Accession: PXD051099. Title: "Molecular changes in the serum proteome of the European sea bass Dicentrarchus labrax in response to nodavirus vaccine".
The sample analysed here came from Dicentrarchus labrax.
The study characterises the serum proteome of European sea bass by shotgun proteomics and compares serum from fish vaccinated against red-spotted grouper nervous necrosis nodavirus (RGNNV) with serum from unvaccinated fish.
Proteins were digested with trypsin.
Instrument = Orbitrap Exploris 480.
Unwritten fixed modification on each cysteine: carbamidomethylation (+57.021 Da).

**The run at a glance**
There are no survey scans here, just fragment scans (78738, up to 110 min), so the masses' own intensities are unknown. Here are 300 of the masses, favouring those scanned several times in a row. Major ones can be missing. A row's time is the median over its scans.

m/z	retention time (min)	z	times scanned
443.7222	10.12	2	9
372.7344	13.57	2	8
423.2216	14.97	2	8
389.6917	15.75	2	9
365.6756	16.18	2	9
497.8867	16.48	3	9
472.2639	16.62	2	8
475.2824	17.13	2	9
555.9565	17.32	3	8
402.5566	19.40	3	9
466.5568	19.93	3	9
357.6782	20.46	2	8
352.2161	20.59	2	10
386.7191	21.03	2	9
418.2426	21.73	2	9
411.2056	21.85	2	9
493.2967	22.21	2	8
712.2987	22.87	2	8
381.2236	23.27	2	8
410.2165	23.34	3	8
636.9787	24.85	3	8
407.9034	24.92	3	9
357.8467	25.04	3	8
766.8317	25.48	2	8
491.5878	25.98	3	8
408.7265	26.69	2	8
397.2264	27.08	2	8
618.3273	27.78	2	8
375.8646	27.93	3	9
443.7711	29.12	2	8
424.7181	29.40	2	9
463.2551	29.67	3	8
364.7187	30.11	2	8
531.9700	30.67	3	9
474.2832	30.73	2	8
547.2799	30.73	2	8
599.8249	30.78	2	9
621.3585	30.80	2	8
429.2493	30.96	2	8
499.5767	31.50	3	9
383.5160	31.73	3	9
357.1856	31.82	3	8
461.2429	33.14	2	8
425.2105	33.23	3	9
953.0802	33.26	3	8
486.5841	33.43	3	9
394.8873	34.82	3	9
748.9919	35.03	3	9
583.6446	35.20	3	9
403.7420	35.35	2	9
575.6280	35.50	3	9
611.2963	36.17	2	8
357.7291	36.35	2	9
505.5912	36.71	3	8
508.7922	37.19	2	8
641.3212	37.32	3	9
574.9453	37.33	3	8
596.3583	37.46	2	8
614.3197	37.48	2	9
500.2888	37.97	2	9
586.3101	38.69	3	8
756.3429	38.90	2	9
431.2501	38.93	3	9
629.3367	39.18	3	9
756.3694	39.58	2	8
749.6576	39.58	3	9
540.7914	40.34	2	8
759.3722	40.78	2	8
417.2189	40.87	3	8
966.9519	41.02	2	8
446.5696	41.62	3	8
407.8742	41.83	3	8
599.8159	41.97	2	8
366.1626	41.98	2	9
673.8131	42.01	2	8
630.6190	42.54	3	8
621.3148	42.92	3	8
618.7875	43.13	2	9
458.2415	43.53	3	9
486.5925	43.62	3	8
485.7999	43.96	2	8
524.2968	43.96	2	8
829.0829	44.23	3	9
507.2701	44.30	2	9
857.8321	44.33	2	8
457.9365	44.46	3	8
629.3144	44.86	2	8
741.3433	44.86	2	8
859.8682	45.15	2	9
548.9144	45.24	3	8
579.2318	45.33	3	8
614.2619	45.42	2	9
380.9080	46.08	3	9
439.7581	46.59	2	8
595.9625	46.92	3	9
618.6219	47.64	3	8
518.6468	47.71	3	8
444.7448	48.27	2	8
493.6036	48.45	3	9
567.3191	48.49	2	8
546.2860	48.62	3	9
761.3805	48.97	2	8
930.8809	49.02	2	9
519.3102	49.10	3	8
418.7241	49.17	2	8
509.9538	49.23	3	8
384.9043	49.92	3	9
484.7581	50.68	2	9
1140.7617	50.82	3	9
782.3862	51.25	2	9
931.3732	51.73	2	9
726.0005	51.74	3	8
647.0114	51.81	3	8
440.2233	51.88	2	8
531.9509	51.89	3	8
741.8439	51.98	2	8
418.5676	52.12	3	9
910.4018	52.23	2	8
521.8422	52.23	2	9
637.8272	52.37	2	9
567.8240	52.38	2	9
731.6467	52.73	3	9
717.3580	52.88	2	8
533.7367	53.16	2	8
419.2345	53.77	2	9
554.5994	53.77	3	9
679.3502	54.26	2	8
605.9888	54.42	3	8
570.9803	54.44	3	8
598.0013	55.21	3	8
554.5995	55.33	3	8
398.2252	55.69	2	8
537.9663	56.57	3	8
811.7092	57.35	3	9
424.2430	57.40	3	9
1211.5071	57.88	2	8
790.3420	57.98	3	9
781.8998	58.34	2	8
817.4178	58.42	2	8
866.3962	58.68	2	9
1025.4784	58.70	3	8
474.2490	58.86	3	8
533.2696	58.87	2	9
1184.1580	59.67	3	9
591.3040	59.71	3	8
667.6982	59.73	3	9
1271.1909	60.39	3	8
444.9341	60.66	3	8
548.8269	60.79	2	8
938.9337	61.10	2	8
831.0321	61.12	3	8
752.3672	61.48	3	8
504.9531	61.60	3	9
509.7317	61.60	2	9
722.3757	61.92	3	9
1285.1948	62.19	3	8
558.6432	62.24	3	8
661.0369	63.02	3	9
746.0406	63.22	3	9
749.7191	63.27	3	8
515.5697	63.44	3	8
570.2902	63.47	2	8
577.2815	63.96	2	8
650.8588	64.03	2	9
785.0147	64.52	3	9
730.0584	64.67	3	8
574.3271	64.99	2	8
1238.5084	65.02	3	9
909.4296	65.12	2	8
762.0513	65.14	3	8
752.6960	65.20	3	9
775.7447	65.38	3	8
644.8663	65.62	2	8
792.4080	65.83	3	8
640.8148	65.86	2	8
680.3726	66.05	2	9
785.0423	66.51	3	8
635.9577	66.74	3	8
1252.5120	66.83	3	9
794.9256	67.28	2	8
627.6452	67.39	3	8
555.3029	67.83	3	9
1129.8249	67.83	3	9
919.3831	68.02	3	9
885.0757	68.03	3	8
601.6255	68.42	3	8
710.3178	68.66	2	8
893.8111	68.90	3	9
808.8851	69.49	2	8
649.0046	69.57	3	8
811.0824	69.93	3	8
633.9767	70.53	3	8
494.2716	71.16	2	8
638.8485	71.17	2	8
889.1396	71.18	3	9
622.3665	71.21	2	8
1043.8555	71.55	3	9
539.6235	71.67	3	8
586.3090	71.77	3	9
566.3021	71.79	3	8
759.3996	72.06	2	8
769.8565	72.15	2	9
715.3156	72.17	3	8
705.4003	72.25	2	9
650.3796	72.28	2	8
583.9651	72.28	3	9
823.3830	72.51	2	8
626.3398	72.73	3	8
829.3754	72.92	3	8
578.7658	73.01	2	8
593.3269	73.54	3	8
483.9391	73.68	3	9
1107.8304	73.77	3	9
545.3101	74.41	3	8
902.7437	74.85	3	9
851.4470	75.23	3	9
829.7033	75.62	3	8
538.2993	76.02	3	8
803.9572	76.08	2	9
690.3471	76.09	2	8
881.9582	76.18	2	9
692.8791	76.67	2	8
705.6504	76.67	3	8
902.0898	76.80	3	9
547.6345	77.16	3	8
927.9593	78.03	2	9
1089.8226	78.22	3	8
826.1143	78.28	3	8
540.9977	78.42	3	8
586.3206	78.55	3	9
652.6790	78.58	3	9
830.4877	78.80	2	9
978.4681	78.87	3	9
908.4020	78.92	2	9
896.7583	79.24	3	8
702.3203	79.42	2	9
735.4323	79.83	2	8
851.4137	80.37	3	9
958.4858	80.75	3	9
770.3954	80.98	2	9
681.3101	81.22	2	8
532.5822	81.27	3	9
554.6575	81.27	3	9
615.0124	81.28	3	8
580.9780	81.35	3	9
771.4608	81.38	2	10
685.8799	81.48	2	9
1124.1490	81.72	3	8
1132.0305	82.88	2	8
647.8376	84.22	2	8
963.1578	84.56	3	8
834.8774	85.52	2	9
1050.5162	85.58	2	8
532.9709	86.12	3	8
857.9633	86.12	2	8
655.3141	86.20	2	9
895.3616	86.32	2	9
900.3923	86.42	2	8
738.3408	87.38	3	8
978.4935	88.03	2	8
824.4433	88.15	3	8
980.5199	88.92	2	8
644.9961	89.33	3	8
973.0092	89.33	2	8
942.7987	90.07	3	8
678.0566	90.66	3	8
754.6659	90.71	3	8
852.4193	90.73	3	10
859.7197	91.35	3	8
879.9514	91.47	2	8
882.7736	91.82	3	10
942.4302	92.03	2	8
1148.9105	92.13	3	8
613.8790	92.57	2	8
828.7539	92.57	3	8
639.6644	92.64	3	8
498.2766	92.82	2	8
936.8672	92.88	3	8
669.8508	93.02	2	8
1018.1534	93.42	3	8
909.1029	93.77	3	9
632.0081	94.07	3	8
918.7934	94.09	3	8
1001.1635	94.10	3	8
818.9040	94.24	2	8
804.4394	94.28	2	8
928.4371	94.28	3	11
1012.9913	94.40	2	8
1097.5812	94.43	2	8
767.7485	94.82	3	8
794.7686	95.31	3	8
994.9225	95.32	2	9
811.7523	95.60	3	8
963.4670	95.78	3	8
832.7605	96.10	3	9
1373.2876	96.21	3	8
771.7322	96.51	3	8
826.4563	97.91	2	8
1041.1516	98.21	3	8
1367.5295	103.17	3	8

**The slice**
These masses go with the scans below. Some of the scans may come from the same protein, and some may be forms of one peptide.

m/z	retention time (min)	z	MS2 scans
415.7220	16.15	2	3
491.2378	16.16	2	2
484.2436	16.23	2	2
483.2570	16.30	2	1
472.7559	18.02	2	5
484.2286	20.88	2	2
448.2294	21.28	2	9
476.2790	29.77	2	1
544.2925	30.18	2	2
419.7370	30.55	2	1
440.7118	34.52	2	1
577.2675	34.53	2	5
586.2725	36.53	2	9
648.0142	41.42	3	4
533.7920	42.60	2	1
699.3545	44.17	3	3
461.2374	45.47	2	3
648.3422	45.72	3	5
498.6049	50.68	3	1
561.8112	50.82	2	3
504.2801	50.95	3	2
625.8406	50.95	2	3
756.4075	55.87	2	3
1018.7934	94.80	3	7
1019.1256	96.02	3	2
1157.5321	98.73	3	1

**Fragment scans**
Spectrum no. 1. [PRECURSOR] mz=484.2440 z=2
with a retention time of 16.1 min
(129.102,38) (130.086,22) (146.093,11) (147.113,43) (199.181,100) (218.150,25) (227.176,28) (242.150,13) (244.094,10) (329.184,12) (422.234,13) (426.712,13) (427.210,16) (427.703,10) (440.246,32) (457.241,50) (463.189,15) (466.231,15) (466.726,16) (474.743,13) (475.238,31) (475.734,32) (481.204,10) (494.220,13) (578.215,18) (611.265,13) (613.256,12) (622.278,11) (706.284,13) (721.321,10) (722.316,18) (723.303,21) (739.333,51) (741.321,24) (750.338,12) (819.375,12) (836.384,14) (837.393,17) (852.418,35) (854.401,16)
Identified fragments: [(129.102, "y1-H2O"), (130.086, "y1-NH3"), (147.113, "y1"), (199.181, "a2"), (218.150, "y2"), (227.176, "b2"), (242.150, "internal LQ"), (329.184, "y3-NH3"), (427.703, "y7(2+)"), (457.241, "y4-NH3"), (475.238, "p-H2O(2+)"), (475.734, "p-NH3(2+)"), (494.220, "b4"), (613.256, "y5"), (622.278, "b5"), (723.303, "y6-H2O"), (750.338, "b6"), (836.384, "y7-H2O"), (854.401, "y7")]
Putative IDs:
1. ILQDQQAK and an aluminium ion in place of three protons (+23.958 Da), position not fixed by the fragments 90%
From: Serotransferrin (A0A8C4EEN9)

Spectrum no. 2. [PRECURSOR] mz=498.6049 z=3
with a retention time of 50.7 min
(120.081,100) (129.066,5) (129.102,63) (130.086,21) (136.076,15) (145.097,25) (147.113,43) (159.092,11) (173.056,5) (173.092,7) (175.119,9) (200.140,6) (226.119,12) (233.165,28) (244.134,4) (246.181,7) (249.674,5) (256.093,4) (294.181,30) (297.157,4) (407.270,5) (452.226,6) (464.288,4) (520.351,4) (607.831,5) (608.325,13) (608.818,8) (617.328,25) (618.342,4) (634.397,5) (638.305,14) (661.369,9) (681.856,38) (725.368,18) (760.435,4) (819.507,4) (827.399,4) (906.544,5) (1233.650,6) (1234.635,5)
Identified fragments: [(120.081, "imm. F"), (129.102, "y1-H2O"), (130.086, "y1-NH3"), (147.113, "y1"), (233.165, "a2"), (294.181, "y2"), (407.270, "y3"), (520.351, "y4"), (608.325, "y11-H2O(2+)"), (608.818, "y11-NH3(2+)"), (617.328, "y11(2+)"), (634.397, "y5"), (681.856, "y12-H2O(2+)"), (819.507, "y7"), (906.544, "y8"), (1233.650, "y11")]
Putative IDs:
1. LFQ[Ammonia-loss]SESGKNLLFK 70%
From: Serotransferrin (A0A8C4EEN9), if the peptide is right

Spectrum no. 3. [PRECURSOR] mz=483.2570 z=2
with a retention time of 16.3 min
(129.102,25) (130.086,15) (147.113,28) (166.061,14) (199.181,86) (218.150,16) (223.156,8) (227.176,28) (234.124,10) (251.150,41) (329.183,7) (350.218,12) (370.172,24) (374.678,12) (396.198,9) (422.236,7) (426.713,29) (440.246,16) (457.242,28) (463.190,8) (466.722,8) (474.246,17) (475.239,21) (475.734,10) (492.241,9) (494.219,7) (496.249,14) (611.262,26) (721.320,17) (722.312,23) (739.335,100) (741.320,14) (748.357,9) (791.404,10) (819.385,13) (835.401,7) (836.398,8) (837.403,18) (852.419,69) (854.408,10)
Compared with scan 1, the neutral mass is about 1.97 Da lighter. Shared peaks include that scan's b2, y1 and y2. Moved by the same mass, divided by the ion's charge: scan 1's b4 to 492.241, b6 to 748.357, y7 to 852.419, y7(2+) to 426.713.
Identified fragments: [(129.102, "y1-H2O"), (130.086, "y1-NH3"), (147.113, "y1"), (199.181, "a2"), (218.150, "y2"), (227.176, "b2"), (329.183, "y3-NH3"), (370.172, "y6(2+)"), (426.713, "y7(2+)"), (457.242, "y4-NH3"), (474.246, "p-H2O(2+)"), (492.241, "b4"), (721.320, "y6-H2O"), (722.312, "y6-NH3"), (739.335, "y6"), (748.357, "b6"), (852.419, "y7")]
Putative IDs:
1. ILQDQQAK, carrying a sodium ion in place of a proton (+21.982 Da) at an undetermined site 90%
From: Serotransferrin (A0A8C4EEN9)

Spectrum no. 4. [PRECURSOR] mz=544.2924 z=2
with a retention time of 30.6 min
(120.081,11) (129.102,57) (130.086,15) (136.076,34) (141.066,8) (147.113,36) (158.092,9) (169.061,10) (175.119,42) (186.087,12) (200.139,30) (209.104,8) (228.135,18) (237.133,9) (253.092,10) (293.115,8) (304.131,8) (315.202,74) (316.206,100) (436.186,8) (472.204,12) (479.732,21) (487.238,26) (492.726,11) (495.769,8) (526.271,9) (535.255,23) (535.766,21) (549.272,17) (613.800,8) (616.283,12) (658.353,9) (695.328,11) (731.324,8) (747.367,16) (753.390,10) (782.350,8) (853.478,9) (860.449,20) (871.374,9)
Identified fragments: [(120.081, "imm. F"), (129.102, "y1-H2O"), (130.086, "y1-NH3"), (147.113, "y1"), (200.139, "a2"), (228.135, "b2"), (472.204, "y4"), (747.367, "y6"), (753.390, "b6"), (860.449, "y7")]
Putative IDs:
1. NLLFKDSTK with a sodium ion in place of a proton (+21.982 Da) (unlocalised) 90%
From: Serotransferrin (A0A8C4EEN9)

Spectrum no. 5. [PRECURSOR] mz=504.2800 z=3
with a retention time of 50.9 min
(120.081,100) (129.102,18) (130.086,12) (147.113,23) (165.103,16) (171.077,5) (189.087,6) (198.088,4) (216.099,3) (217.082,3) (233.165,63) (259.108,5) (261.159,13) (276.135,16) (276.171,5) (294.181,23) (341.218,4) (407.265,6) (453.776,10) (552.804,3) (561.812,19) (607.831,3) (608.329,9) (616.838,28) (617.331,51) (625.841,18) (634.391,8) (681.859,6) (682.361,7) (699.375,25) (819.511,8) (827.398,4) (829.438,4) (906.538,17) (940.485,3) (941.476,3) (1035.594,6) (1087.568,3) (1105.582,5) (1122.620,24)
Identified fragments: [(120.081, "imm. F"), (129.102, "y1-H2O"), (130.086, "y1-NH3"), (147.113, "y1"), (189.087, "internal SE-CO"), (198.088, "internal QS-H2O"), (216.099, "internal QS"), (217.082, "internal SE"), (233.165, "a2"), (261.159, "b2"), (276.135, "internal FQ"), (276.171, "y2-H2O"), (294.181, "y2"), (341.218, "internal NLL"), (407.265, "y3"), (453.776, "y8(2+)"), (552.804, "y10-H2O(2+)"), (561.812, "y10(2+)"), (616.838, "y11-H2O(2+)"), (617.331, "y11-NH3(2+)"), (625.841, "y11(2+)"), (634.391, "y5"), (699.375, "y12(2+)"), (819.511, "y7"), (906.538, "y8"), (1035.594, "y9"), (1105.582, "y10-NH3"), (1122.620, "y10")]
Putative IDs:
1. LFQSESGKNLLFK 99%
From: Serotransferrin (A0A8C4EEN9)

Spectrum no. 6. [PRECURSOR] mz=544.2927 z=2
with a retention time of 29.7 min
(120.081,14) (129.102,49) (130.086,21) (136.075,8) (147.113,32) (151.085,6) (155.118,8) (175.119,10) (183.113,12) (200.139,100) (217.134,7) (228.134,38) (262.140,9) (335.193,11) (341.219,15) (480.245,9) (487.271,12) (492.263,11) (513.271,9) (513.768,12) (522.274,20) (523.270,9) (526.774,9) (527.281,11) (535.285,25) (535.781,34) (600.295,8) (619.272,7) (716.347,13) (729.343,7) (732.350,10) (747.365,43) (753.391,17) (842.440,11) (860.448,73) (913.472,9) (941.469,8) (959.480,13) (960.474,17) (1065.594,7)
The same precursor as scan 4. Shared peaks include scan 4's b2, b6, y1, y6 and y7.
Identified fragments: [(120.081, "imm. F"), (129.102, "y1-H2O"), (130.086, "y1-NH3"), (147.113, "y1"), (200.139, "a2"), (228.134, "b2"), (335.193, "y3"), (341.219, "b3"), (487.271, "y8(2+)"), (535.285, "p-H2O(2+)"), (535.781, "p-NH3(2+)"), (600.295, "y5"), (747.365, "y6"), (753.391, "b6"), (842.440, "y7-H2O"), (860.448, "y7"), (913.472, "a8"), (941.469, "b8")]
Putative IDs:
1. NLLFKDSTK with a sodium ion in place of a proton (+21.982 Da); the site is not settled 90%
From: Serotransferrin (A0A8C4EEN9)

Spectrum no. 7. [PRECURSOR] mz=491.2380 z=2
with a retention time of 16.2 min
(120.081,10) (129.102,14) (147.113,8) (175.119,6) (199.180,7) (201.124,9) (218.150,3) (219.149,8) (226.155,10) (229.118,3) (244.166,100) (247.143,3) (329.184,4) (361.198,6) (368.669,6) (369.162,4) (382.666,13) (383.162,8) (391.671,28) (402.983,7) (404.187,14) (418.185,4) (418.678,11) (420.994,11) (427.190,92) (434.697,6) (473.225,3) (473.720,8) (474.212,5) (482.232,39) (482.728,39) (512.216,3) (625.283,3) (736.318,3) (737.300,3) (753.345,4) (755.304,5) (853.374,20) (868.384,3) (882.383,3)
Against scan 1, this peptide measures about 13.99 Da heavier. The peaks in common include scan 1's y1 and y2. Moved by the same mass, divided by the ion's charge: scan 1's y7 to 868.384, y7(2+) to 434.697.
Identified fragments: [(129.102, "y1-H2O"), (147.113, "y1"), (199.180, "a2"), (201.124, "y2-NH3"), (218.150, "y2"), (329.184, "y3-NH3"), (434.697, "y7(2+)"), (482.232, "p-H2O(2+)"), (482.728, "p-NH3(2+)"), (755.304, "y6"), (868.384, "y7")]
Putative IDs:
1. ILQDQQAK plus a calcium ion in place of two protons (+37.947 Da), site not determined 70%
From: Serotransferrin (A0A8C4EEN9), if the peptide is right

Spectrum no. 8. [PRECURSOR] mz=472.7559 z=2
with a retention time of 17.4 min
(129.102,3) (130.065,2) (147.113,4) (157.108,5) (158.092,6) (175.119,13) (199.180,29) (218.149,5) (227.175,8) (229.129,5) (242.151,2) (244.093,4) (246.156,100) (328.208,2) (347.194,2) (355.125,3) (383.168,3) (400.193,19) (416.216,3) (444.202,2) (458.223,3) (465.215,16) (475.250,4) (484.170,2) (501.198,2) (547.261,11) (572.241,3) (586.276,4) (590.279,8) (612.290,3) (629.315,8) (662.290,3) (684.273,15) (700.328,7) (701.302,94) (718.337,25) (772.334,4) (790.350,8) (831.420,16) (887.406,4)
Against scan 3, the neutral mass is about 21.00 Da lighter. Shared peaks include that scan's b2, y1 and y2. Moved by the same mass, divided by the ion's charge: scan 3's y6 to 718.337, y7 to 831.420, y7(2+) to 416.216.
Identified fragments: [(129.102, "y1-H2O"), (147.113, "y1"), (199.180, "a2"), (218.149, "y2"), (227.175, "b2"), (242.151, "internal LQ"), (244.093, "internal QD"), (347.194, "y3"), (416.216, "y7(2+)"), (458.223, "y4-NH3"), (475.250, "y4"), (501.198, "internal QDQQ[Deamidated]"), (590.279, "y5"), (700.328, "y6-H2O"), (718.337, "y6"), (831.420, "y7")]
Putative IDs:
1. ILQDQQ[Deamidated]AK 95%
From: Serotransferrin (A0A8C4EEN9)

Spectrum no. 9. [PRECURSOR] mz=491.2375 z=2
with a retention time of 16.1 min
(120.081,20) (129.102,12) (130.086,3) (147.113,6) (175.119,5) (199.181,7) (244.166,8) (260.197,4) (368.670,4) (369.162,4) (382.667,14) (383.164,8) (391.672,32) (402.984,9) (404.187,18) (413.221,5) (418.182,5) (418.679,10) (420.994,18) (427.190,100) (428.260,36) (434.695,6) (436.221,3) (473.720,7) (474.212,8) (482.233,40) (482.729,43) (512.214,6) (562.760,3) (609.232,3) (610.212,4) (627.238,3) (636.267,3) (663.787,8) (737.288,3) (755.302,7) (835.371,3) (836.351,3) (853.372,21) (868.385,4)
Relative to scan 1, the neutral mass is about 13.99 Da heavier. Recurring here: scan 1's y1. Moved by the same mass, divided by the ion's charge: that scan's b5 to 636.267, y5 to 627.238, y7 to 868.385, y7(2+) to 434.695.
Identified fragments: [(129.102, "y1-H2O"), (130.086, "y1-NH3"), (147.113, "y1"), (199.181, "a2"), (434.695, "y7(2+)"), (482.233, "p-H2O(2+)"), (482.729, "p-NH3(2+)"), (609.232, "y5-H2O"), (610.212, "y5-NH3"), (627.238, "y5"), (636.267, "b5"), (737.288, "y6-H2O"), (755.302, "y6"), (835.371, "b7"), (868.385, "y7")]
Putative IDs:
1. ILQDQQAK with a calcium ion in place of two protons (+37.947 Da) (unlocalised) 75%
From: Serotransferrin (A0A8C4EEN9), if the peptide is right

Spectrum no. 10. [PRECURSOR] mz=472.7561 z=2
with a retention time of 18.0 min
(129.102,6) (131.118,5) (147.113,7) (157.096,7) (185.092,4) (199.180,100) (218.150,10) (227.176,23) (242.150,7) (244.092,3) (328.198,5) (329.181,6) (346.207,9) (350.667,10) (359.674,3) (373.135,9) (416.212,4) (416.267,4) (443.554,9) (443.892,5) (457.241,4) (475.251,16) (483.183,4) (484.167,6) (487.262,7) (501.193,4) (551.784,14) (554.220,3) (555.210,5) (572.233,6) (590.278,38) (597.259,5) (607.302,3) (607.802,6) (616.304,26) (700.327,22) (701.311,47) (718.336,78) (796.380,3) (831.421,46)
The same precursor as scan 8. A modification may sit on another residue here, which would move the fragments between the two sites. The peaks in common include scan 8's b2, y1, y2, y4, y5, y6, y7 and y7(2+).
Identified fragments: [(129.102, "y1-H2O"), (147.113, "y1"), (199.180, "a2"), (218.150, "y2"), (227.176, "b2"), (242.150, "internal LQ"), (244.092, "internal QD"), (328.198, "y3-H2O"), (329.181, "y3-NH3"), (346.207, "y3"), (350.667, "y6-H2O(2+)"), (359.674, "y6(2+)"), (373.135, "internal QDQ[Deamidated]"), (416.212, "y7(2+)"), (457.241, "y4-H2O"), (475.251, "y4"), (501.193, "internal QDQ[Deamidated]Q"), (590.278, "y5"), (700.327, "y6-H2O"), (701.311, "y6-NH3"), (718.336, "y6"), (831.421, "y7")]
Putative IDs:
1. ILQDQ[Deamidated]QAK 99%
From: Serotransferrin (A0A8C4EEN9)

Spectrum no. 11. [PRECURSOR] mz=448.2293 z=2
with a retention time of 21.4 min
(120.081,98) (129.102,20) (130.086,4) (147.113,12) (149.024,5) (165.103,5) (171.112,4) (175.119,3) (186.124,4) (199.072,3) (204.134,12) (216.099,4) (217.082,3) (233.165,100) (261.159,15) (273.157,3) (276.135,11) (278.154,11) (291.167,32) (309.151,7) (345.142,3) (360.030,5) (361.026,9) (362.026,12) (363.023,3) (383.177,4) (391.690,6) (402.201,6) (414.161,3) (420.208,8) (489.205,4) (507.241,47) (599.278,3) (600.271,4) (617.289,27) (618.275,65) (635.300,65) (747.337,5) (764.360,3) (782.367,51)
Relative to scan 5, the neutral mass is about 615.37 Da lighter. The peaks in common include scan 5's b2 and y1. Shifted by that mass, divided by the ion's charge: scan 5's y7 to 204.134 (y2 here), y8 to 291.167 (y3 here), y10 to 507.241 (y5 here), y12(2+) to 391.690 (y7(2+) here).
Identified fragments: [(120.081, "imm. F"), (129.102, "y1-H2O"), (130.086, "y1-NH3"), (147.113, "y1"), (186.124, "y2-H2O"), (199.072, "internal SE-H2O"), (204.134, "y2"), (216.099, "internal QS"), (217.082, "internal SE"), (233.165, "a2"), (261.159, "b2"), (273.157, "y3-H2O"), (276.135, "internal FQ"), (291.167, "y3"), (309.151, "y6-H2O(2+)"), (345.142, "internal QSE"), (383.177, "y7-NH3(2+)"), (391.690, "y7(2+)"), (402.201, "y4-H2O"), (420.208, "y4"), (507.241, "y5"), (617.289, "y6-H2O"), (618.275, "y6-NH3"), (635.300, "y6"), (764.360, "y7-H2O"), (782.367, "y7")]
Putative IDs:
1. LFQSESGK 99%
From: Serotransferrin (A0A8C4EEN9)

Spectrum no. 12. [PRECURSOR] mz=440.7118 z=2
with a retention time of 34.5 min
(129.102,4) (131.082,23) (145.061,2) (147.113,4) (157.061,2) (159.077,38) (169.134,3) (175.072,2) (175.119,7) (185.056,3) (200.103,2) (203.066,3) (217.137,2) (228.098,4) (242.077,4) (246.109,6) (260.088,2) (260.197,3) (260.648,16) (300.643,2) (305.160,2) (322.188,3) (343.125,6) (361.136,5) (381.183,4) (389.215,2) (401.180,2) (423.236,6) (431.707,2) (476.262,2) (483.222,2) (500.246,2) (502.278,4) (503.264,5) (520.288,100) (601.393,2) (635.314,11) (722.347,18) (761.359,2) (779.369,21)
Identified fragments: [(131.082, "a2"), (145.061, "internal GS"), (159.077, "b2"), (175.072, "internal SD-CO"), (175.119, "y1"), (185.056, "internal SD-H2O"), (203.066, "internal SD"), (228.098, "b3-H2O"), (242.077, "internal GSD-H2O"), (246.109, "b3"), (260.088, "internal GSD"), (260.648, "y4(2+)"), (305.160, "y2-NH3"), (322.188, "y2"), (343.125, "b4-H2O"), (361.136, "b4"), (381.183, "y7-H2O(2+)"), (423.236, "y3"), (431.707, "p-H2O(2+)"), (502.278, "y4-H2O"), (503.264, "y4-NH3"), (520.288, "y4"), (635.314, "y5"), (722.347, "y6"), (761.359, "y7-H2O"), (779.369, "y7")]
Putative IDs:
1. TGSDPTFR 99%
From: Serotransferrin (A0A8C4EEN9)

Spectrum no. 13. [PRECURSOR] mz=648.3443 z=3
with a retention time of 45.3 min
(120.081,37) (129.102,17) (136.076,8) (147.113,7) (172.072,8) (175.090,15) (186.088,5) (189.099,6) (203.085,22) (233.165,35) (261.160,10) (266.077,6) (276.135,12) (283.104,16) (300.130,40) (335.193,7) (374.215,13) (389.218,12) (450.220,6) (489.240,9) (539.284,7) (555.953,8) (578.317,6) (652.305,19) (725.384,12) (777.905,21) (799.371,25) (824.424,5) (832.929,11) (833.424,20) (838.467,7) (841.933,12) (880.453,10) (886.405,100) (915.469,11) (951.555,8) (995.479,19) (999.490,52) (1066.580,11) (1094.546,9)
Relative to scan 5, this peptide measures about 432.19 Da heavier. The peaks in common include scan 5's b2 and y1. Moved by the same mass, divided by the ion's charge: that scan's y5 to 1066.580 (y9 here), y10(2+) to 777.905 (y14(2+) here), y11(2+) to 841.933 (y15(2+) here), y12(2+) to 915.469 (y16(2+) here).
Identified fragments: [(120.081, "imm. F"), (129.102, "y1-H2O"), (147.113, "y1"), (233.165, "a2"), (261.160, "b2"), (335.193, "y3"), (389.218, "b3"), (450.220, "y4"), (578.317, "y5"), (725.384, "y6"), (777.905, "y14(2+)"), (832.929, "y15-H2O(2+)"), (833.424, "y15-NH3(2+)"), (838.467, "y7"), (841.933, "y15(2+)"), (915.469, "y16(2+)"), (951.555, "y8"), (1066.580, "y9")]
Putative IDs:
1. LFQSESGKN[Deamidated]LLFKDSTK 98%
From: Serotransferrin (A0A8C4EEN9)

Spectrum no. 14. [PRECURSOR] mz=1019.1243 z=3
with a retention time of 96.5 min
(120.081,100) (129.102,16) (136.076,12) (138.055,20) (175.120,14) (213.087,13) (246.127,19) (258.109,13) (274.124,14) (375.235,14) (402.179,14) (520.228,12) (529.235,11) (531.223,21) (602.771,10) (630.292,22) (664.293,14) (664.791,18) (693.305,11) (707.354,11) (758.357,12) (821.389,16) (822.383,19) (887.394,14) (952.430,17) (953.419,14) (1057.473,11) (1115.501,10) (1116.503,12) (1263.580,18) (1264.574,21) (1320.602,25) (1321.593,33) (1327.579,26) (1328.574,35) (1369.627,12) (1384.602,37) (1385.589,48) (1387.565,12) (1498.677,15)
Identified fragments: [(120.081, "imm. F"), (136.076, "imm. Y"), (175.120, "y1"), (213.087, "internal PD"), (246.127, "a2"), (258.109, "internal QE"), (274.124, "b2"), (375.235, "y3"), (402.179, "b3"), (531.223, "b4"), (630.292, "b5"), (664.791, "y11(2+)"), (693.305, "y12(2+)"), (707.354, "y6"), (758.357, "b7"), (822.383, "y7"), (887.394, "b8"), (953.419, "y8"), (1057.473, "b10-H2O"), (1116.503, "y9"), (1264.574, "y11-CH4SO"), (1321.593, "y12-CH4SO"), (1327.579, "y24(2+)"), (1328.574, "y11"), (1385.589, "y12"), (1498.677, "y13")]
Putative IDs:
1. CLQEVGAETSFSTFLGPDYMN[Deamidated]AM[Oxidation]NSLR 85%
From: Serotransferrin (A0A8C4EEN9)

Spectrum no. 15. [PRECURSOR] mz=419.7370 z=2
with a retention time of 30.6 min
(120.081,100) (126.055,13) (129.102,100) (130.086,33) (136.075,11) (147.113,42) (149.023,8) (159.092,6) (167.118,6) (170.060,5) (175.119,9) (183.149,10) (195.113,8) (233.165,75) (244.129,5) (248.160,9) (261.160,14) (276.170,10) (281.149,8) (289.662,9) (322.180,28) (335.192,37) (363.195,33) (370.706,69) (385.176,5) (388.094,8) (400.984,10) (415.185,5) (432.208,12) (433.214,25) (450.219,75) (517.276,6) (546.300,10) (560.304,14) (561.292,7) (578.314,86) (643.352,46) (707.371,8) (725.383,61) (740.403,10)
Compared with scan 13, this peptide measures about 1104.55 Da lighter. Recurring here: scan 13's b2, y1, y3, y4, y5 and y6. Shifted by that mass, divided by the ion's charge: that scan's y15(2+) to 289.662 (y5(2+) here), y16(2+) to 363.195 (y6(2+) here).
Identified fragments: [(120.081, "imm. F"), (129.102, "y1-H2O"), (130.086, "y1-NH3"), (147.113, "y1"), (233.165, "a2"), (244.129, "b4-NH3(2+)"), (248.160, "y2"), (261.160, "b2"), (276.170, "internal FK"), (281.149, "y5-NH3(2+)"), (289.662, "y5(2+)"), (335.192, "y3"), (363.195, "y6(2+)"), (432.208, "y4-H2O"), (450.219, "y4"), (560.304, "y5-H2O"), (561.292, "y5-NH3"), (578.314, "y5"), (707.371, "y6-H2O"), (725.383, "y6")]
Putative IDs:
1. LFKDSTK 99%
From: Serotransferrin (A0A8C4EEN9)

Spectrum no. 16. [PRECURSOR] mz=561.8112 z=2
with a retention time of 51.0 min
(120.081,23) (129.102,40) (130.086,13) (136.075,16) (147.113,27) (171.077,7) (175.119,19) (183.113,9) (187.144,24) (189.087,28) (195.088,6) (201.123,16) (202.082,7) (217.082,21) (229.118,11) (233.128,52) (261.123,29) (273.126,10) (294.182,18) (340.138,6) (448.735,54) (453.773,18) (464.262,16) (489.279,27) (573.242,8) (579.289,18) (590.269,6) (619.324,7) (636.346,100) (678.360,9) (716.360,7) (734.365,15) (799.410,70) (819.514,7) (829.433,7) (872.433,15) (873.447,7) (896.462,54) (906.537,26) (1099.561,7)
Compared with scan 5, this peptide measures about 388.21 Da lighter. Recurring here: that scan's y1, y2, y7, y8 and y8(2+).
Identified fragments: [(120.081, "imm. F"), (129.102, "y1-H2O"), (130.086, "y1-NH3"), (147.113, "y1"), (189.087, "a2"), (217.082, "b2"), (294.182, "y2"), (453.773, "y8(2+)"), (716.360, "b7"), (819.514, "y7"), (829.433, "b8"), (906.537, "y8")]
Putative IDs:
1. SESGKNLLFK 99%
From: Serotransferrin (A0A8C4EEN9)

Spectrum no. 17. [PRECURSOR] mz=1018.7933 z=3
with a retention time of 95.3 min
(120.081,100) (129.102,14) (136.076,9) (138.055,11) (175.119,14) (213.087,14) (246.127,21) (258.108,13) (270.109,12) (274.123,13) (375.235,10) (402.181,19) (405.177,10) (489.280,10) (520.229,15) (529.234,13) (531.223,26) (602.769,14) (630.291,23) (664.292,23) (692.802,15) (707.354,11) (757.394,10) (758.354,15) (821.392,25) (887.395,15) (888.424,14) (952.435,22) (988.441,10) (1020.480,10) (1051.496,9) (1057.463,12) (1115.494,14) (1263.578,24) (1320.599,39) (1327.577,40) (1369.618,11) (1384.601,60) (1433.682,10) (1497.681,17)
Relative to scan 14, the neutral mass is about 0.99 Da lighter. The peaks in common include that scan's b3, b4, b5, b7, b8, y1, y3 and y6. Shifted by that mass, divided by the ion's charge: scan 14's y7 to 821.392, y8 to 952.435, y9 to 1115.494, y11 to 1327.577, y11(2+) to 664.292.
Identified fragments: [(120.081, "imm. F"), (136.076, "imm. Y"), (175.119, "y1"), (213.087, "internal PD"), (246.127, "a2"), (258.108, "internal QE"), (270.109, "internal GPD"), (274.123, "b2"), (375.235, "y3"), (402.181, "b3"), (489.280, "y4"), (531.223, "b4"), (630.291, "b5"), (664.292, "y11(2+)"), (692.802, "y12(2+)"), (707.354, "y6"), (757.394, "y7-CH4SO"), (758.354, "b7"), (821.392, "y7"), (887.395, "b8"), (952.435, "y8"), (988.441, "b9"), (1051.496, "y9-CH4SO"), (1057.463, "b10-H2O"), (1115.494, "y9"), (1263.578, "y11-CH4SO"), (1320.599, "y12-CH4SO"), (1327.577, "y11"), (1384.601, "y12"), (1433.682, "y13-CH4SO"), (1497.681, "y13")]
Putative IDs:
1. CLQEVGAETSFSTFLGPDYMNAM[Oxidation]NSLR 99%
From: Serotransferrin (A0A8C4EEN9)

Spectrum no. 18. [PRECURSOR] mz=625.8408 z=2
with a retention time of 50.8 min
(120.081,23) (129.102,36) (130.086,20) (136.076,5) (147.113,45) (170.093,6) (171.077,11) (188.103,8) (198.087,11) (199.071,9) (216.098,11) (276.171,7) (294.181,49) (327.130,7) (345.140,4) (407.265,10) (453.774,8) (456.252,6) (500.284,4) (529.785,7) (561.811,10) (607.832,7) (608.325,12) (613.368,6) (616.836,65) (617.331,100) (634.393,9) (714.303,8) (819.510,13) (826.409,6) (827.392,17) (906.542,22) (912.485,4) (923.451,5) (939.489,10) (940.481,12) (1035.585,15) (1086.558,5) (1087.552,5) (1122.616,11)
Against scan 16, this peptide measures about 128.06 Da heavier. Shared peaks include scan 16's y1, y2, y7, y8 and y8(2+). Shifted by that mass: scan 16's b2 to 345.140 (b3 here).
Identified fragments: [(120.081, "imm. F"), (129.102, "y1-H2O"), (130.086, "y1-NH3"), (147.113, "y1"), (188.103, "a2"), (198.087, "b2-H2O"), (199.071, "b2-NH3"), (216.098, "b2"), (276.171, "y2-H2O"), (294.181, "y2"), (327.130, "b3-H2O"), (345.140, "b3"), (407.265, "y3"), (453.774, "y8(2+)"), (561.811, "y10(2+)"), (616.836, "p-H2O(2+)"), (617.331, "p-NH3(2+)"), (634.393, "y5"), (714.303, "b7-NH3"), (819.510, "y7"), (826.409, "b8-H2O"), (827.392, "b8-NH3"), (906.542, "y8"), (939.489, "b9-H2O"), (940.481, "b9-NH3"), (1035.585, "y9"), (1086.558, "b10-H2O"), (1087.552, "b10-NH3"), (1122.616, "y10")]
Putative IDs:
1. QSESGKNLLFK 99%
From: Serotransferrin (A0A8C4EEN9)

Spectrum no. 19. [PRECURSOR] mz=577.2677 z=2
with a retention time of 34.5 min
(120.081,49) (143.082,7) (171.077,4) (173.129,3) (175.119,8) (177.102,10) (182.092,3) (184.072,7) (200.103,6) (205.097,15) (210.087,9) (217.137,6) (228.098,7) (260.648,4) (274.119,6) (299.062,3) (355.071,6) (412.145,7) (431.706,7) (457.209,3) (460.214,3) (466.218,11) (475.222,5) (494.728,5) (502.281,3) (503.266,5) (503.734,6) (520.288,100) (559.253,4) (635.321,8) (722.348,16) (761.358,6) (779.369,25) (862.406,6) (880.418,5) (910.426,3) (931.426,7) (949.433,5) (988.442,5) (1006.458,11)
Against scan 12, this peptide measures about 273.11 Da heavier. Recurring here: that scan's y1, y4, y5, y6 and y7.
Identified fragments: [(120.081, "imm. F"), (143.082, "internal ST[Dehydrated]-CO"), (171.077, "internal ST[Dehydrated]"), (175.119, "y1"), (177.102, "a2"), (205.097, "b2"), (210.087, "internal GST[Dehydrated]-H2O"), (228.098, "internal GST[Dehydrated]"), (274.119, "b3-H2O"), (431.706, "y8(2+)"), (466.218, "y9-H2O(2+)"), (475.222, "y9(2+)"), (494.728, "y10-H2O(2+)"), (502.281, "y4-H2O"), (503.266, "y4-NH3"), (503.734, "y10(2+)"), (520.288, "y4"), (635.321, "y5"), (722.348, "y6"), (761.358, "y7-H2O"), (779.369, "y7"), (862.406, "y8"), (931.426, "y9-H2O"), (949.433, "y9"), (988.442, "y10-H2O"), (1006.458, "y10")]
Putative IDs:
1. FGST[Dehydrated]GSDPTFR 65%
2. FGS[Dehydrated]TGSDPTFR 25%
From: Serotransferrin (A0A8C4EEN9)

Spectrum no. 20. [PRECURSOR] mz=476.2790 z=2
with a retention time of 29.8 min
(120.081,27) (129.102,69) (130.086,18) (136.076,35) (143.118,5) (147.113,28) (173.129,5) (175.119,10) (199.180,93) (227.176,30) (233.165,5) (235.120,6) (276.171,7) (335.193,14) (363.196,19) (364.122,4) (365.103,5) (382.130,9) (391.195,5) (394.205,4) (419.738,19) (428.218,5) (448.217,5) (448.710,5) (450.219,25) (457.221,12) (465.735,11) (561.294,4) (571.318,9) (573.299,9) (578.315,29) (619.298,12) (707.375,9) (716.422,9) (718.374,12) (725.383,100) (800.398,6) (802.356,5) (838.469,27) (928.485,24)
Against scan 15, this peptide measures about 113.08 Da heavier. Shared peaks include that scan's y1, y3, y4, y5, y6 and y6(2+).
Identified fragments: [(120.081, "imm. F"), (129.102, "y1-H2O"), (130.086, "y1-NH3"), (147.113, "y1"), (199.180, "a2"), (227.176, "b2"), (276.171, "internal FK"), (335.193, "y3"), (363.196, "y6(2+)"), (391.195, "internal FKD"), (419.738, "y7(2+)"), (450.219, "y4"), (561.294, "y5-NH3"), (578.315, "y5"), (707.375, "y6-H2O"), (725.383, "y6"), (838.469, "y7")]
Putative IDs:
1. LLFKDSTK 99%
From: Serotransferrin (A0A8C4EEN9)

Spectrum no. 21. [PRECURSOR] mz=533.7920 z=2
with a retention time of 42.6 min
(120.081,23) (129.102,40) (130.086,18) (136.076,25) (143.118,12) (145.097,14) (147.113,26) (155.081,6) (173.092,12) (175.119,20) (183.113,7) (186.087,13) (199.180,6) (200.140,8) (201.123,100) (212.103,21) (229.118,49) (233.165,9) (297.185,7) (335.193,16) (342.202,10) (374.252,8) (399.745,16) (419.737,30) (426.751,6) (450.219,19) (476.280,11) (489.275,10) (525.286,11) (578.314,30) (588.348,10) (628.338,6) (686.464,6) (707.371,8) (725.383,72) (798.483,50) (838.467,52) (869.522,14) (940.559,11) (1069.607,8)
Compared with scan 13, this peptide measures about 876.44 Da lighter. Shared peaks include scan 13's y1, y3, y4, y5, y6 and y7.
Identified fragments: [(120.081, "imm. F"), (129.102, "y1-H2O"), (130.086, "y1-NH3"), (147.113, "y1"), (201.123, "a2"), (229.118, "b2"), (335.193, "y3"), (342.202, "b3"), (419.737, "y7(2+)"), (450.219, "y4"), (476.280, "y8(2+)"), (489.275, "b4"), (578.314, "y5"), (707.371, "y6-H2O"), (725.383, "y6"), (838.467, "y7")]
Putative IDs:
1. N[Deamidated]LLFKDSTK 99%
From: Serotransferrin (A0A8C4EEN9)

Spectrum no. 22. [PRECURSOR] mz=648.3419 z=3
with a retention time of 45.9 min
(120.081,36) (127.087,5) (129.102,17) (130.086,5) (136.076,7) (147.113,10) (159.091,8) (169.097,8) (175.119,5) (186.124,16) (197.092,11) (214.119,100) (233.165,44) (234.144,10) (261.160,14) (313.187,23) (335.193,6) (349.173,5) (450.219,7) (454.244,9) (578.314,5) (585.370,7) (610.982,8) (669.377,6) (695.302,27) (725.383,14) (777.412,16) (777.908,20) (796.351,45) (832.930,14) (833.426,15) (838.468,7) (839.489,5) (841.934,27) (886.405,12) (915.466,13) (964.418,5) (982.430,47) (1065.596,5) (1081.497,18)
Same precursor as scan 13. A modification may sit on another residue here, which would move the fragments between the two sites. Shared peaks include that scan's y1, y3, y4, y5, y6, y7, y15(2+) and y16(2+).
Identified fragments: [(120.081, "imm. F"), (129.102, "y1-H2O"), (130.086, "y1-NH3"), (147.113, "y1"), (233.165, "a2"), (261.160, "b2"), (335.193, "y3"), (450.219, "y4"), (578.314, "y5"), (669.377, "y12(2+)"), (725.383, "y6"), (777.412, "y14(2+)"), (777.908, "y14(2+)+i"), (832.930, "y15-H2O(2+)"), (833.426, "y15-NH3(2+)"), (838.468, "y7"), (841.934, "y15(2+)"), (915.466, "y16(2+)"), (1065.596, "y9")]
Putative IDs:
1. LFQ[Deamidated]SESGKNLLFKDSTK 95%
From: Serotransferrin (A0A8C4EEN9)

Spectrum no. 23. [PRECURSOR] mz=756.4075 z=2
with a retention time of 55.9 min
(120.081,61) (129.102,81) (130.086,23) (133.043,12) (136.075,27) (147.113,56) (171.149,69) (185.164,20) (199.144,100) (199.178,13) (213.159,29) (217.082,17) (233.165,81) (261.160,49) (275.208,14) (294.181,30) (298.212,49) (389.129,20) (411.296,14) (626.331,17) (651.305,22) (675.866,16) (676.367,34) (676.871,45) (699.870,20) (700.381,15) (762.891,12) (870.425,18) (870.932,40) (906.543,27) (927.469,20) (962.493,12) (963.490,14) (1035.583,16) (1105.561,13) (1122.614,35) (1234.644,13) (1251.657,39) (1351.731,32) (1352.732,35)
Compared with scan 5, this peptide measures about 0.98 Da heavier. The peaks in common include that scan's b2, y1, y2, y8, y9 and y10. Shifted by that mass, divided by the ion's charge: scan 5's y11(2+) to 626.331, y12(2+) to 699.870.
Identified fragments: [(120.081, "imm. F"), (129.102, "y1-H2O"), (130.086, "y1-NH3"), (147.113, "y1"), (233.165, "a2"), (261.160, "b2"), (294.181, "y2"), (626.331, "y11(2+)"), (699.870, "y12(2+)"), (906.543, "y8"), (1035.583, "y9"), (1105.561, "b10"), (1122.614, "y10"), (1251.657, "y11")]
Putative IDs:
1. LFQ[Deamidated]SESGKNLLFK 99%
From: Serotransferrin (A0A8C4EEN9)

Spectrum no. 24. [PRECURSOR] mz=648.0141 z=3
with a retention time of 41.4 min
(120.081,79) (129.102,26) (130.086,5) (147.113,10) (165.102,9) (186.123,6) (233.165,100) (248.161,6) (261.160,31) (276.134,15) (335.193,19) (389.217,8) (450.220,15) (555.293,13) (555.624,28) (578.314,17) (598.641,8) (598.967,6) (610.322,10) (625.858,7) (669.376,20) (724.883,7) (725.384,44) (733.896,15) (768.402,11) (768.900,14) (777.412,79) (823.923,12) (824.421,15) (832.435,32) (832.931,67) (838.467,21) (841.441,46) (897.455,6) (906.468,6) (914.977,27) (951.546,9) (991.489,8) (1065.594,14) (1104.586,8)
Against scan 22, this peptide measures about 0.98 Da lighter. Recurring here: scan 22's y3, y4, y5, y6, y7, y9, y12(2+) and y14(2+). Shifted by that mass, divided by the ion's charge: scan 22's y15(2+) to 841.441, y16(2+) to 914.977.
Identified fragments: [(120.081, "imm. F"), (129.102, "y1-H2O"), (130.086, "y1-NH3"), (147.113, "y1"), (186.123, "internal GK"), (233.165, "a2"), (248.161, "y2"), (261.160, "b2"), (276.134, "internal FQ"), (335.193, "y3"), (389.217, "b3"), (450.220, "y4"), (578.314, "y5"), (610.322, "y16(3+)"), (625.858, "y11(2+)"), (669.376, "y12(2+)"), (724.883, "y13-H2O(2+)"), (725.384, "y6"), (733.896, "y13(2+)"), (768.402, "y14-H2O(2+)"), (768.900, "y14-NH3(2+)"), (777.412, "y14(2+)"), (832.435, "y15-H2O(2+)"), (832.931, "y15-NH3(2+)"), (838.467, "y7"), (841.441, "y15(2+)"), (906.468, "y16-NH3(2+)"), (914.977, "y16(2+)"), (951.546, "y8"), (991.489, "b9"), (1065.594, "y9")]
Putative IDs:
1. LFQSESGKNLLFKDSTK 99%
From: Serotransferrin (A0A8C4EEN9)

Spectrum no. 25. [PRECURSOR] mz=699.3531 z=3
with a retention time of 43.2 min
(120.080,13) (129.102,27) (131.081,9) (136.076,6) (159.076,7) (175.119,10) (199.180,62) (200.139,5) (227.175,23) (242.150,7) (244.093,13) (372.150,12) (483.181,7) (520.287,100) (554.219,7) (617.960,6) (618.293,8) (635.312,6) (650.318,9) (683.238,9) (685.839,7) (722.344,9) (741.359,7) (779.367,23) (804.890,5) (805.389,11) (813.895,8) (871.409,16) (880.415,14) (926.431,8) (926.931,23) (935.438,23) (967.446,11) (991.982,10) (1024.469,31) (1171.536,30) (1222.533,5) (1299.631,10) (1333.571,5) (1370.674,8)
Against scan 12, this peptide measures about 1215.63 Da heavier. Recurring here: scan 12's y1, y4, y5, y6 and y7.
Identified fragments: [(120.080, "imm. F"), (131.081, "internal TG-CO"), (159.076, "internal TG"), (175.119, "y1"), (199.180, "a2"), (200.139, "internal AK"), (227.175, "b2"), (242.150, "internal LQ"), (244.093, "internal QD"), (372.150, "internal QDQ"), (520.287, "y4"), (618.293, "y5-NH3"), (635.312, "y5"), (650.318, "y12(2+)"), (685.839, "y13(2+)"), (722.344, "y6"), (741.359, "y14-NH3(2+)"), (779.367, "y7"), (804.890, "y15-H2O(2+)"), (805.389, "y15-NH3(2+)"), (813.895, "y15(2+)"), (871.409, "y16(2+)"), (880.415, "y8"), (926.431, "y17-H2O(2+)"), (926.931, "y17-NH3(2+)"), (935.438, "y17(2+)"), (967.446, "y9"), (991.982, "y18(2+)"), (1024.469, "y10"), (1171.536, "y11"), (1299.631, "y12"), (1370.674, "y13")]
Putative IDs:
1. ILQDQQAKFGSTGSDPTFR 99%
From: Serotransferrin (A0A8C4EEN9)

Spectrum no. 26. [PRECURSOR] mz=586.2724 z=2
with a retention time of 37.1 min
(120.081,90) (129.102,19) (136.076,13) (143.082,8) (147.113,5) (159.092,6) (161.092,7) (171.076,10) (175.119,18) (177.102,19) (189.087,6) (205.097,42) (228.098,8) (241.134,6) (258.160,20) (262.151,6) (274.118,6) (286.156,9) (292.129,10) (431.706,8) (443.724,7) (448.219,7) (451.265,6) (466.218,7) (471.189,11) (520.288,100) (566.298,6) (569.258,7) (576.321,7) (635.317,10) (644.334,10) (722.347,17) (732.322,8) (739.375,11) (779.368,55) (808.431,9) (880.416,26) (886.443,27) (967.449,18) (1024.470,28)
Relative to scan 12, the neutral mass is about 291.12 Da heavier. The peaks in common include that scan's y1, y4, y5, y6 and y7.
Identified fragments: [(120.081, "imm. F"), (161.092, "internal ST-CO"), (171.076, "internal ST-H2O"), (175.119, "y1"), (177.102, "a2"), (189.087, "internal ST"), (205.097, "b2"), (274.118, "b3-H2O"), (292.129, "b3"), (431.706, "y8-H2O(2+)"), (520.288, "y4"), (635.317, "y5"), (722.347, "y6"), (779.368, "y7"), (880.416, "y8"), (967.449, "y9"), (1024.470, "y10")]
Putative IDs:
1. FGSTGSDPTFR 99%
From: Serotransferrin (A0A8C4EEN9)

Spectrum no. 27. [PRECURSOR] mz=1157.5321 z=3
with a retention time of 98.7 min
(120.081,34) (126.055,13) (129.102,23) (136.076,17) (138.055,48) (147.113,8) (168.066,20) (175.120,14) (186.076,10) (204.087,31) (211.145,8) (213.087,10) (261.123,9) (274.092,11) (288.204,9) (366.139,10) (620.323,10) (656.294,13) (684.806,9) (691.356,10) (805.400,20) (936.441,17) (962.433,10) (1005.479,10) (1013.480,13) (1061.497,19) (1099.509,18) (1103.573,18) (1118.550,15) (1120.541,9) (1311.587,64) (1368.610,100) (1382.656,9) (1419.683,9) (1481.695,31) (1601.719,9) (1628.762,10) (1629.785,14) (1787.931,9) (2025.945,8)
Identified fragments: [(120.081, "imm. F"), (136.076, "imm. Y"), (175.120, "y1"), (213.087, "internal PD"), (288.204, "y2"), (620.323, "y5"), (656.294, "y11(2+)"), (684.806, "y12(2+)"), (691.356, "y6"), (805.400, "y7"), (936.441, "y8"), (962.433, "b8"), (1061.497, "b9"), (1099.509, "y9"), (1311.587, "y11"), (1368.610, "y12"), (1481.695, "y13"), (1628.762, "y14")]
Putative IDs:
1. DSTKCLQEVGAETSFSTFLGPDYMNAMNSLR picked at isotope +1 90%
From: Serotransferrin (A0A8C4EEN9)

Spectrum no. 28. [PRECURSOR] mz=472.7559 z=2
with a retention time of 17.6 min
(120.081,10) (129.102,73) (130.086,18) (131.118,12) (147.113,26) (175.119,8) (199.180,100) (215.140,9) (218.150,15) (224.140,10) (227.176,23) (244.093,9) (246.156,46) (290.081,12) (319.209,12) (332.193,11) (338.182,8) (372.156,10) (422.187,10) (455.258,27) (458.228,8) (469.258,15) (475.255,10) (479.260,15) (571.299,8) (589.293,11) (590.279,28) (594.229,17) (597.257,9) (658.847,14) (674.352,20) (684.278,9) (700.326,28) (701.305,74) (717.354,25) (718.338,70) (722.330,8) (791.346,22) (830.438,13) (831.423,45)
Same precursor as scan 8 and at about the same time. The peaks in common include scan 8's b2, y1, y2, y4, y5, y6 and y7.
Identified fragments: [(129.102, "y1-H2O"), (130.086, "y1-NH3"), (147.113, "y1"), (199.180, "a2"), (218.150, "y2"), (227.176, "b2"), (244.093, "internal QD"), (458.228, "y4-NH3"), (475.255, "y4"), (590.279, "y5"), (700.326, "y6-H2O"), (701.305, "y6-NH3"), (718.338, "y6"), (831.423, "y7")]
Putative IDs:
1. ILQDQQ[Deamidated]AK 80%
2. ILQDQ[Deamidated]QAK 20%
From: Serotransferrin (A0A8C4EEN9)

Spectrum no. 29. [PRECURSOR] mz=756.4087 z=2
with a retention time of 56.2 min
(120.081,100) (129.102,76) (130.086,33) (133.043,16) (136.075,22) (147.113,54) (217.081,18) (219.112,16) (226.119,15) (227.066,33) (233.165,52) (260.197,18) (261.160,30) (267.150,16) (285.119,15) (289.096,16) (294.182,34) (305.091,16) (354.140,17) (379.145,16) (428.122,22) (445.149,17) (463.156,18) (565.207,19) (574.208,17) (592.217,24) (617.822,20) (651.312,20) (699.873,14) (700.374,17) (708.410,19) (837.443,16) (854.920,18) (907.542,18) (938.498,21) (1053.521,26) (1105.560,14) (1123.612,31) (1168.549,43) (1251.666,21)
The same precursor as scan 23 and at about the same time. A modification may sit on another residue here, which would move the fragments between the two sites. Recurring here: scan 23's b2, b10, y1, y2, y11 and y12(2+).
Identified fragments: [(120.081, "imm. F"), (129.102, "y1-H2O"), (130.086, "y1-NH3"), (147.113, "y1"), (233.165, "a2"), (261.160, "b2"), (294.182, "y2"), (617.822, "y11-NH3(2+)"), (699.873, "y12(2+)"), (700.374, "y12(2+)+i"), (907.542, "y8"), (1105.560, "b10"), (1123.612, "y10"), (1251.666, "y11")]
Putative IDs:
1. LFQSESGKN[Deamidated]LLFK 90%
From: Serotransferrin (A0A8C4EEN9)

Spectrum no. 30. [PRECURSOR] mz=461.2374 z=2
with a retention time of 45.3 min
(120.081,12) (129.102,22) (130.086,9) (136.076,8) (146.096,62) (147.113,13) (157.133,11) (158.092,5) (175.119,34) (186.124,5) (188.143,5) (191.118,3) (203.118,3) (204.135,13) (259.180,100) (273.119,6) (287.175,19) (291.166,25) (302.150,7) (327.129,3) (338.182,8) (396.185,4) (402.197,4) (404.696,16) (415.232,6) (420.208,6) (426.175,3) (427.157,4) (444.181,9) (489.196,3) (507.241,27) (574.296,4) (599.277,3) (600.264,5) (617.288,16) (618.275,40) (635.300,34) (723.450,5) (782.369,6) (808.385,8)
Compared with scan 11, the neutral mass is about 26.02 Da heavier. The peaks in common include that scan's y1, y2, y3, y4, y5, y6 and y7. Shifted by that mass: scan 11's b2 to 287.175.
Identified fragments: [(120.081, "imm. F"), (129.102, "y1-H2O"), (130.086, "y1-NH3"), (147.113, "y1"), (186.124, "y2-H2O"), (204.135, "y2"), (259.180, "a2"), (287.175, "b2"), (291.166, "y3"), (402.197, "y4-H2O"), (415.232, "b3"), (420.208, "y4"), (507.241, "y5"), (617.288, "y6-H2O"), (618.275, "y6-NH3"), (635.300, "y6"), (782.369, "y7")]
Putative IDs:
1. [Delta:H(2)C(2)]-LFQSESGK 80%
From: Serotransferrin (A0A8C4EEN9), if the peptide is right

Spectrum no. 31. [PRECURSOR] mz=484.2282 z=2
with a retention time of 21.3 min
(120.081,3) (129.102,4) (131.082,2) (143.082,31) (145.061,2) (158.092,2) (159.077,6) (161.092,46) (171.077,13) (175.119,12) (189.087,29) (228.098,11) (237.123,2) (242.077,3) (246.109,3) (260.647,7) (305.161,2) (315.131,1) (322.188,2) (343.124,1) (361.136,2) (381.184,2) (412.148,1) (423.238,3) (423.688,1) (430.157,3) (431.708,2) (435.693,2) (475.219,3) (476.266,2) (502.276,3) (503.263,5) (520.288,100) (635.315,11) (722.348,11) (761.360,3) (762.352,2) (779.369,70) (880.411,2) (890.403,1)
Compared with scan 12, the neutral mass is about 87.03 Da heavier. Shared peaks include scan 12's y1, y2, y3, y4, y4(2+), y5, y6 and y7. Moved by the same mass: that scan's b2 to 246.109 (b3 here).
Identified fragments: [(120.081, "imm. F"), (131.082, "internal TG-CO"), (145.061, "internal GS"), (158.092, "y1-NH3"), (159.077, "internal TG"), (161.092, "a2"), (171.077, "b2-H2O"), (175.119, "y1"), (189.087, "b2"), (228.098, "b3-H2O"), (246.109, "b3"), (260.647, "y4(2+)"), (305.161, "y2-NH3"), (315.131, "b4-H2O"), (322.188, "y2"), (361.136, "internal TGSD"), (381.184, "y7-H2O(2+)"), (423.238, "y3"), (430.157, "b5-H2O"), (431.708, "y8-H2O(2+)"), (475.219, "p-H2O(2+)"), (502.276, "y4-H2O"), (503.263, "y4-NH3"), (520.288, "y4"), (635.315, "y5"), (722.348, "y6"), (761.360, "y7-H2O"), (779.369, "y7"), (880.411, "y8")]
Putative IDs:
1. STGSDPTFR 99%
From: Serotransferrin (A0A8C4EEN9)

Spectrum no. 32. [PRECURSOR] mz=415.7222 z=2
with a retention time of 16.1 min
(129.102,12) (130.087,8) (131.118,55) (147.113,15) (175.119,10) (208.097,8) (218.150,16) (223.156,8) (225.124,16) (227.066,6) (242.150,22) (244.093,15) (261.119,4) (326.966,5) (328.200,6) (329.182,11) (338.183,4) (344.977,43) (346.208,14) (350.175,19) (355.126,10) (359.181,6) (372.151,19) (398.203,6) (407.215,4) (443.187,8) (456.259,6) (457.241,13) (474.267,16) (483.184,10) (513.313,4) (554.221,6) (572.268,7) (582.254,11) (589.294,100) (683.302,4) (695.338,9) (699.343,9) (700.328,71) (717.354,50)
Compared with scan 8, this peptide measures about 114.07 Da lighter. The peaks in common include scan 8's y1 and y2. Shifted by that mass, divided by the ion's charge: that scan's y7 to 717.354 (y6 here), y7(2+) to 359.181 (y6(2+) here).
Identified fragments: [(129.102, "y1-H2O"), (130.087, "y1-NH3"), (147.113, "y1"), (218.150, "y2"), (225.124, "b2-NH3"), (242.150, "b2"), (244.093, "internal QD"), (328.200, "y3-H2O"), (329.182, "a3"), (346.208, "y3"), (350.175, "y6-H2O(2+)"), (359.181, "y6(2+)"), (372.151, "internal QDQ"), (443.187, "internal DQQA"), (456.259, "y4-H2O"), (457.241, "y4-NH3"), (474.267, "y4"), (572.268, "y5-NH3"), (589.294, "y5"), (699.343, "y6-H2O"), (700.328, "y6-NH3"), (717.354, "y6")]
Putative IDs:
1. LQDQQAK 99%
From: Serotransferrin (A0A8C4EEN9)

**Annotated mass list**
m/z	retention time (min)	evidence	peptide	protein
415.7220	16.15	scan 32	LQDQQAK	Serotransferrin (A0A8C4EEN9)
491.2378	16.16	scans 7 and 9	ILQDQQAK and a calcium ion in place of two protons (+37.947 Da), position not fixed by the fragments (uncertain)	Serotransferrin (A0A8C4EEN9), if the peptide is right
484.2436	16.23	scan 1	ILQDQQAK with an aluminium ion in place of three protons (+23.958 Da); the site is not settled	Serotransferrin (A0A8C4EEN9)
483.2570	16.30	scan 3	ILQDQQAK, carrying a sodium ion in place of a proton (+21.982 Da) at an undetermined site	Serotransferrin (A0A8C4EEN9)
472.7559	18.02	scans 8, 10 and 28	ILQDQ[Deamidated]QAK	Serotransferrin (A0A8C4EEN9)
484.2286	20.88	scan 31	STGSDPTFR	Serotransferrin (A0A8C4EEN9)
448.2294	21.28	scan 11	LFQSESGK	Serotransferrin (A0A8C4EEN9)
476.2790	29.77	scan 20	LLFKDSTK	Serotransferrin (A0A8C4EEN9)
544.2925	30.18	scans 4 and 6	NLLFKDSTK with a sodium ion in place of a proton (+21.982 Da) (unlocalised)	Serotransferrin (A0A8C4EEN9)
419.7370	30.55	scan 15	LFKDSTK	Serotransferrin (A0A8C4EEN9)
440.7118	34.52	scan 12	TGSDPTFR	Serotransferrin (A0A8C4EEN9)
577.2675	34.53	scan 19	FGST[Dehydrated]GSDPTFR (site uncertain)	Serotransferrin (A0A8C4EEN9)
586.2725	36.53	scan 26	FGSTGSDPTFR	Serotransferrin (A0A8C4EEN9)
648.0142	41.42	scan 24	LFQSESGKNLLFKDSTK	Serotransferrin (A0A8C4EEN9)
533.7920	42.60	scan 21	N[Deamidated]LLFKDSTK	Serotransferrin (A0A8C4EEN9)
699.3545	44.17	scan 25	ILQDQQAKFGSTGSDPTFR	Serotransferrin (A0A8C4EEN9)
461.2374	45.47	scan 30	[Delta:H(2)C(2)]-LFQSESGK (uncertain)	Serotransferrin (A0A8C4EEN9), if the peptide is right
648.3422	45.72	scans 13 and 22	LFQSESGKN[Deamidated]LLFKDSTK	Serotransferrin (A0A8C4EEN9)
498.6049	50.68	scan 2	LFQ[Ammonia-loss]SESGKNLLFK (uncertain)	Serotransferrin (A0A8C4EEN9), if the peptide is right
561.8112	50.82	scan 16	SESGKNLLFK	Serotransferrin (A0A8C4EEN9)
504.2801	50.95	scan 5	LFQSESGKNLLFK	Serotransferrin (A0A8C4EEN9)
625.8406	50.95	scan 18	QSESGKNLLFK	Serotransferrin (A0A8C4EEN9)
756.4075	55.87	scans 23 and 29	LFQ[Deamidated]SESGKNLLFK	Serotransferrin (A0A8C4EEN9)
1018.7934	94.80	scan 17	CLQEVGAETSFSTFLGPDYMNAM[Oxidation]NSLR	Serotransferrin (A0A8C4EEN9)
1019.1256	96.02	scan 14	CLQEVGAETSFSTFLGPDYMN[Deamidated]AM[Oxidation]NSLR	Serotransferrin (A0A8C4EEN9)
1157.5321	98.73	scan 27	DSTKCLQEVGAETSFSTFLGPDYMNAMNSLR picked at isotope +1	Serotransferrin (A0A8C4EEN9)

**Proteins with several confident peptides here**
- Scans 1, 3, 4, 5, 6, 8, 10, 11, 12, 13, 14, 15, 16, 17, 18, 19, 20, 21, 22, 23, 24, 25, 26, 27, 28, 29, 31 and 32: 16 peptides of Serotransferrin (A0A8C4EEN9). These scans cover residues 601-663 of its 685 residues. Scans 2, 7, 9 and 30 may belong here too.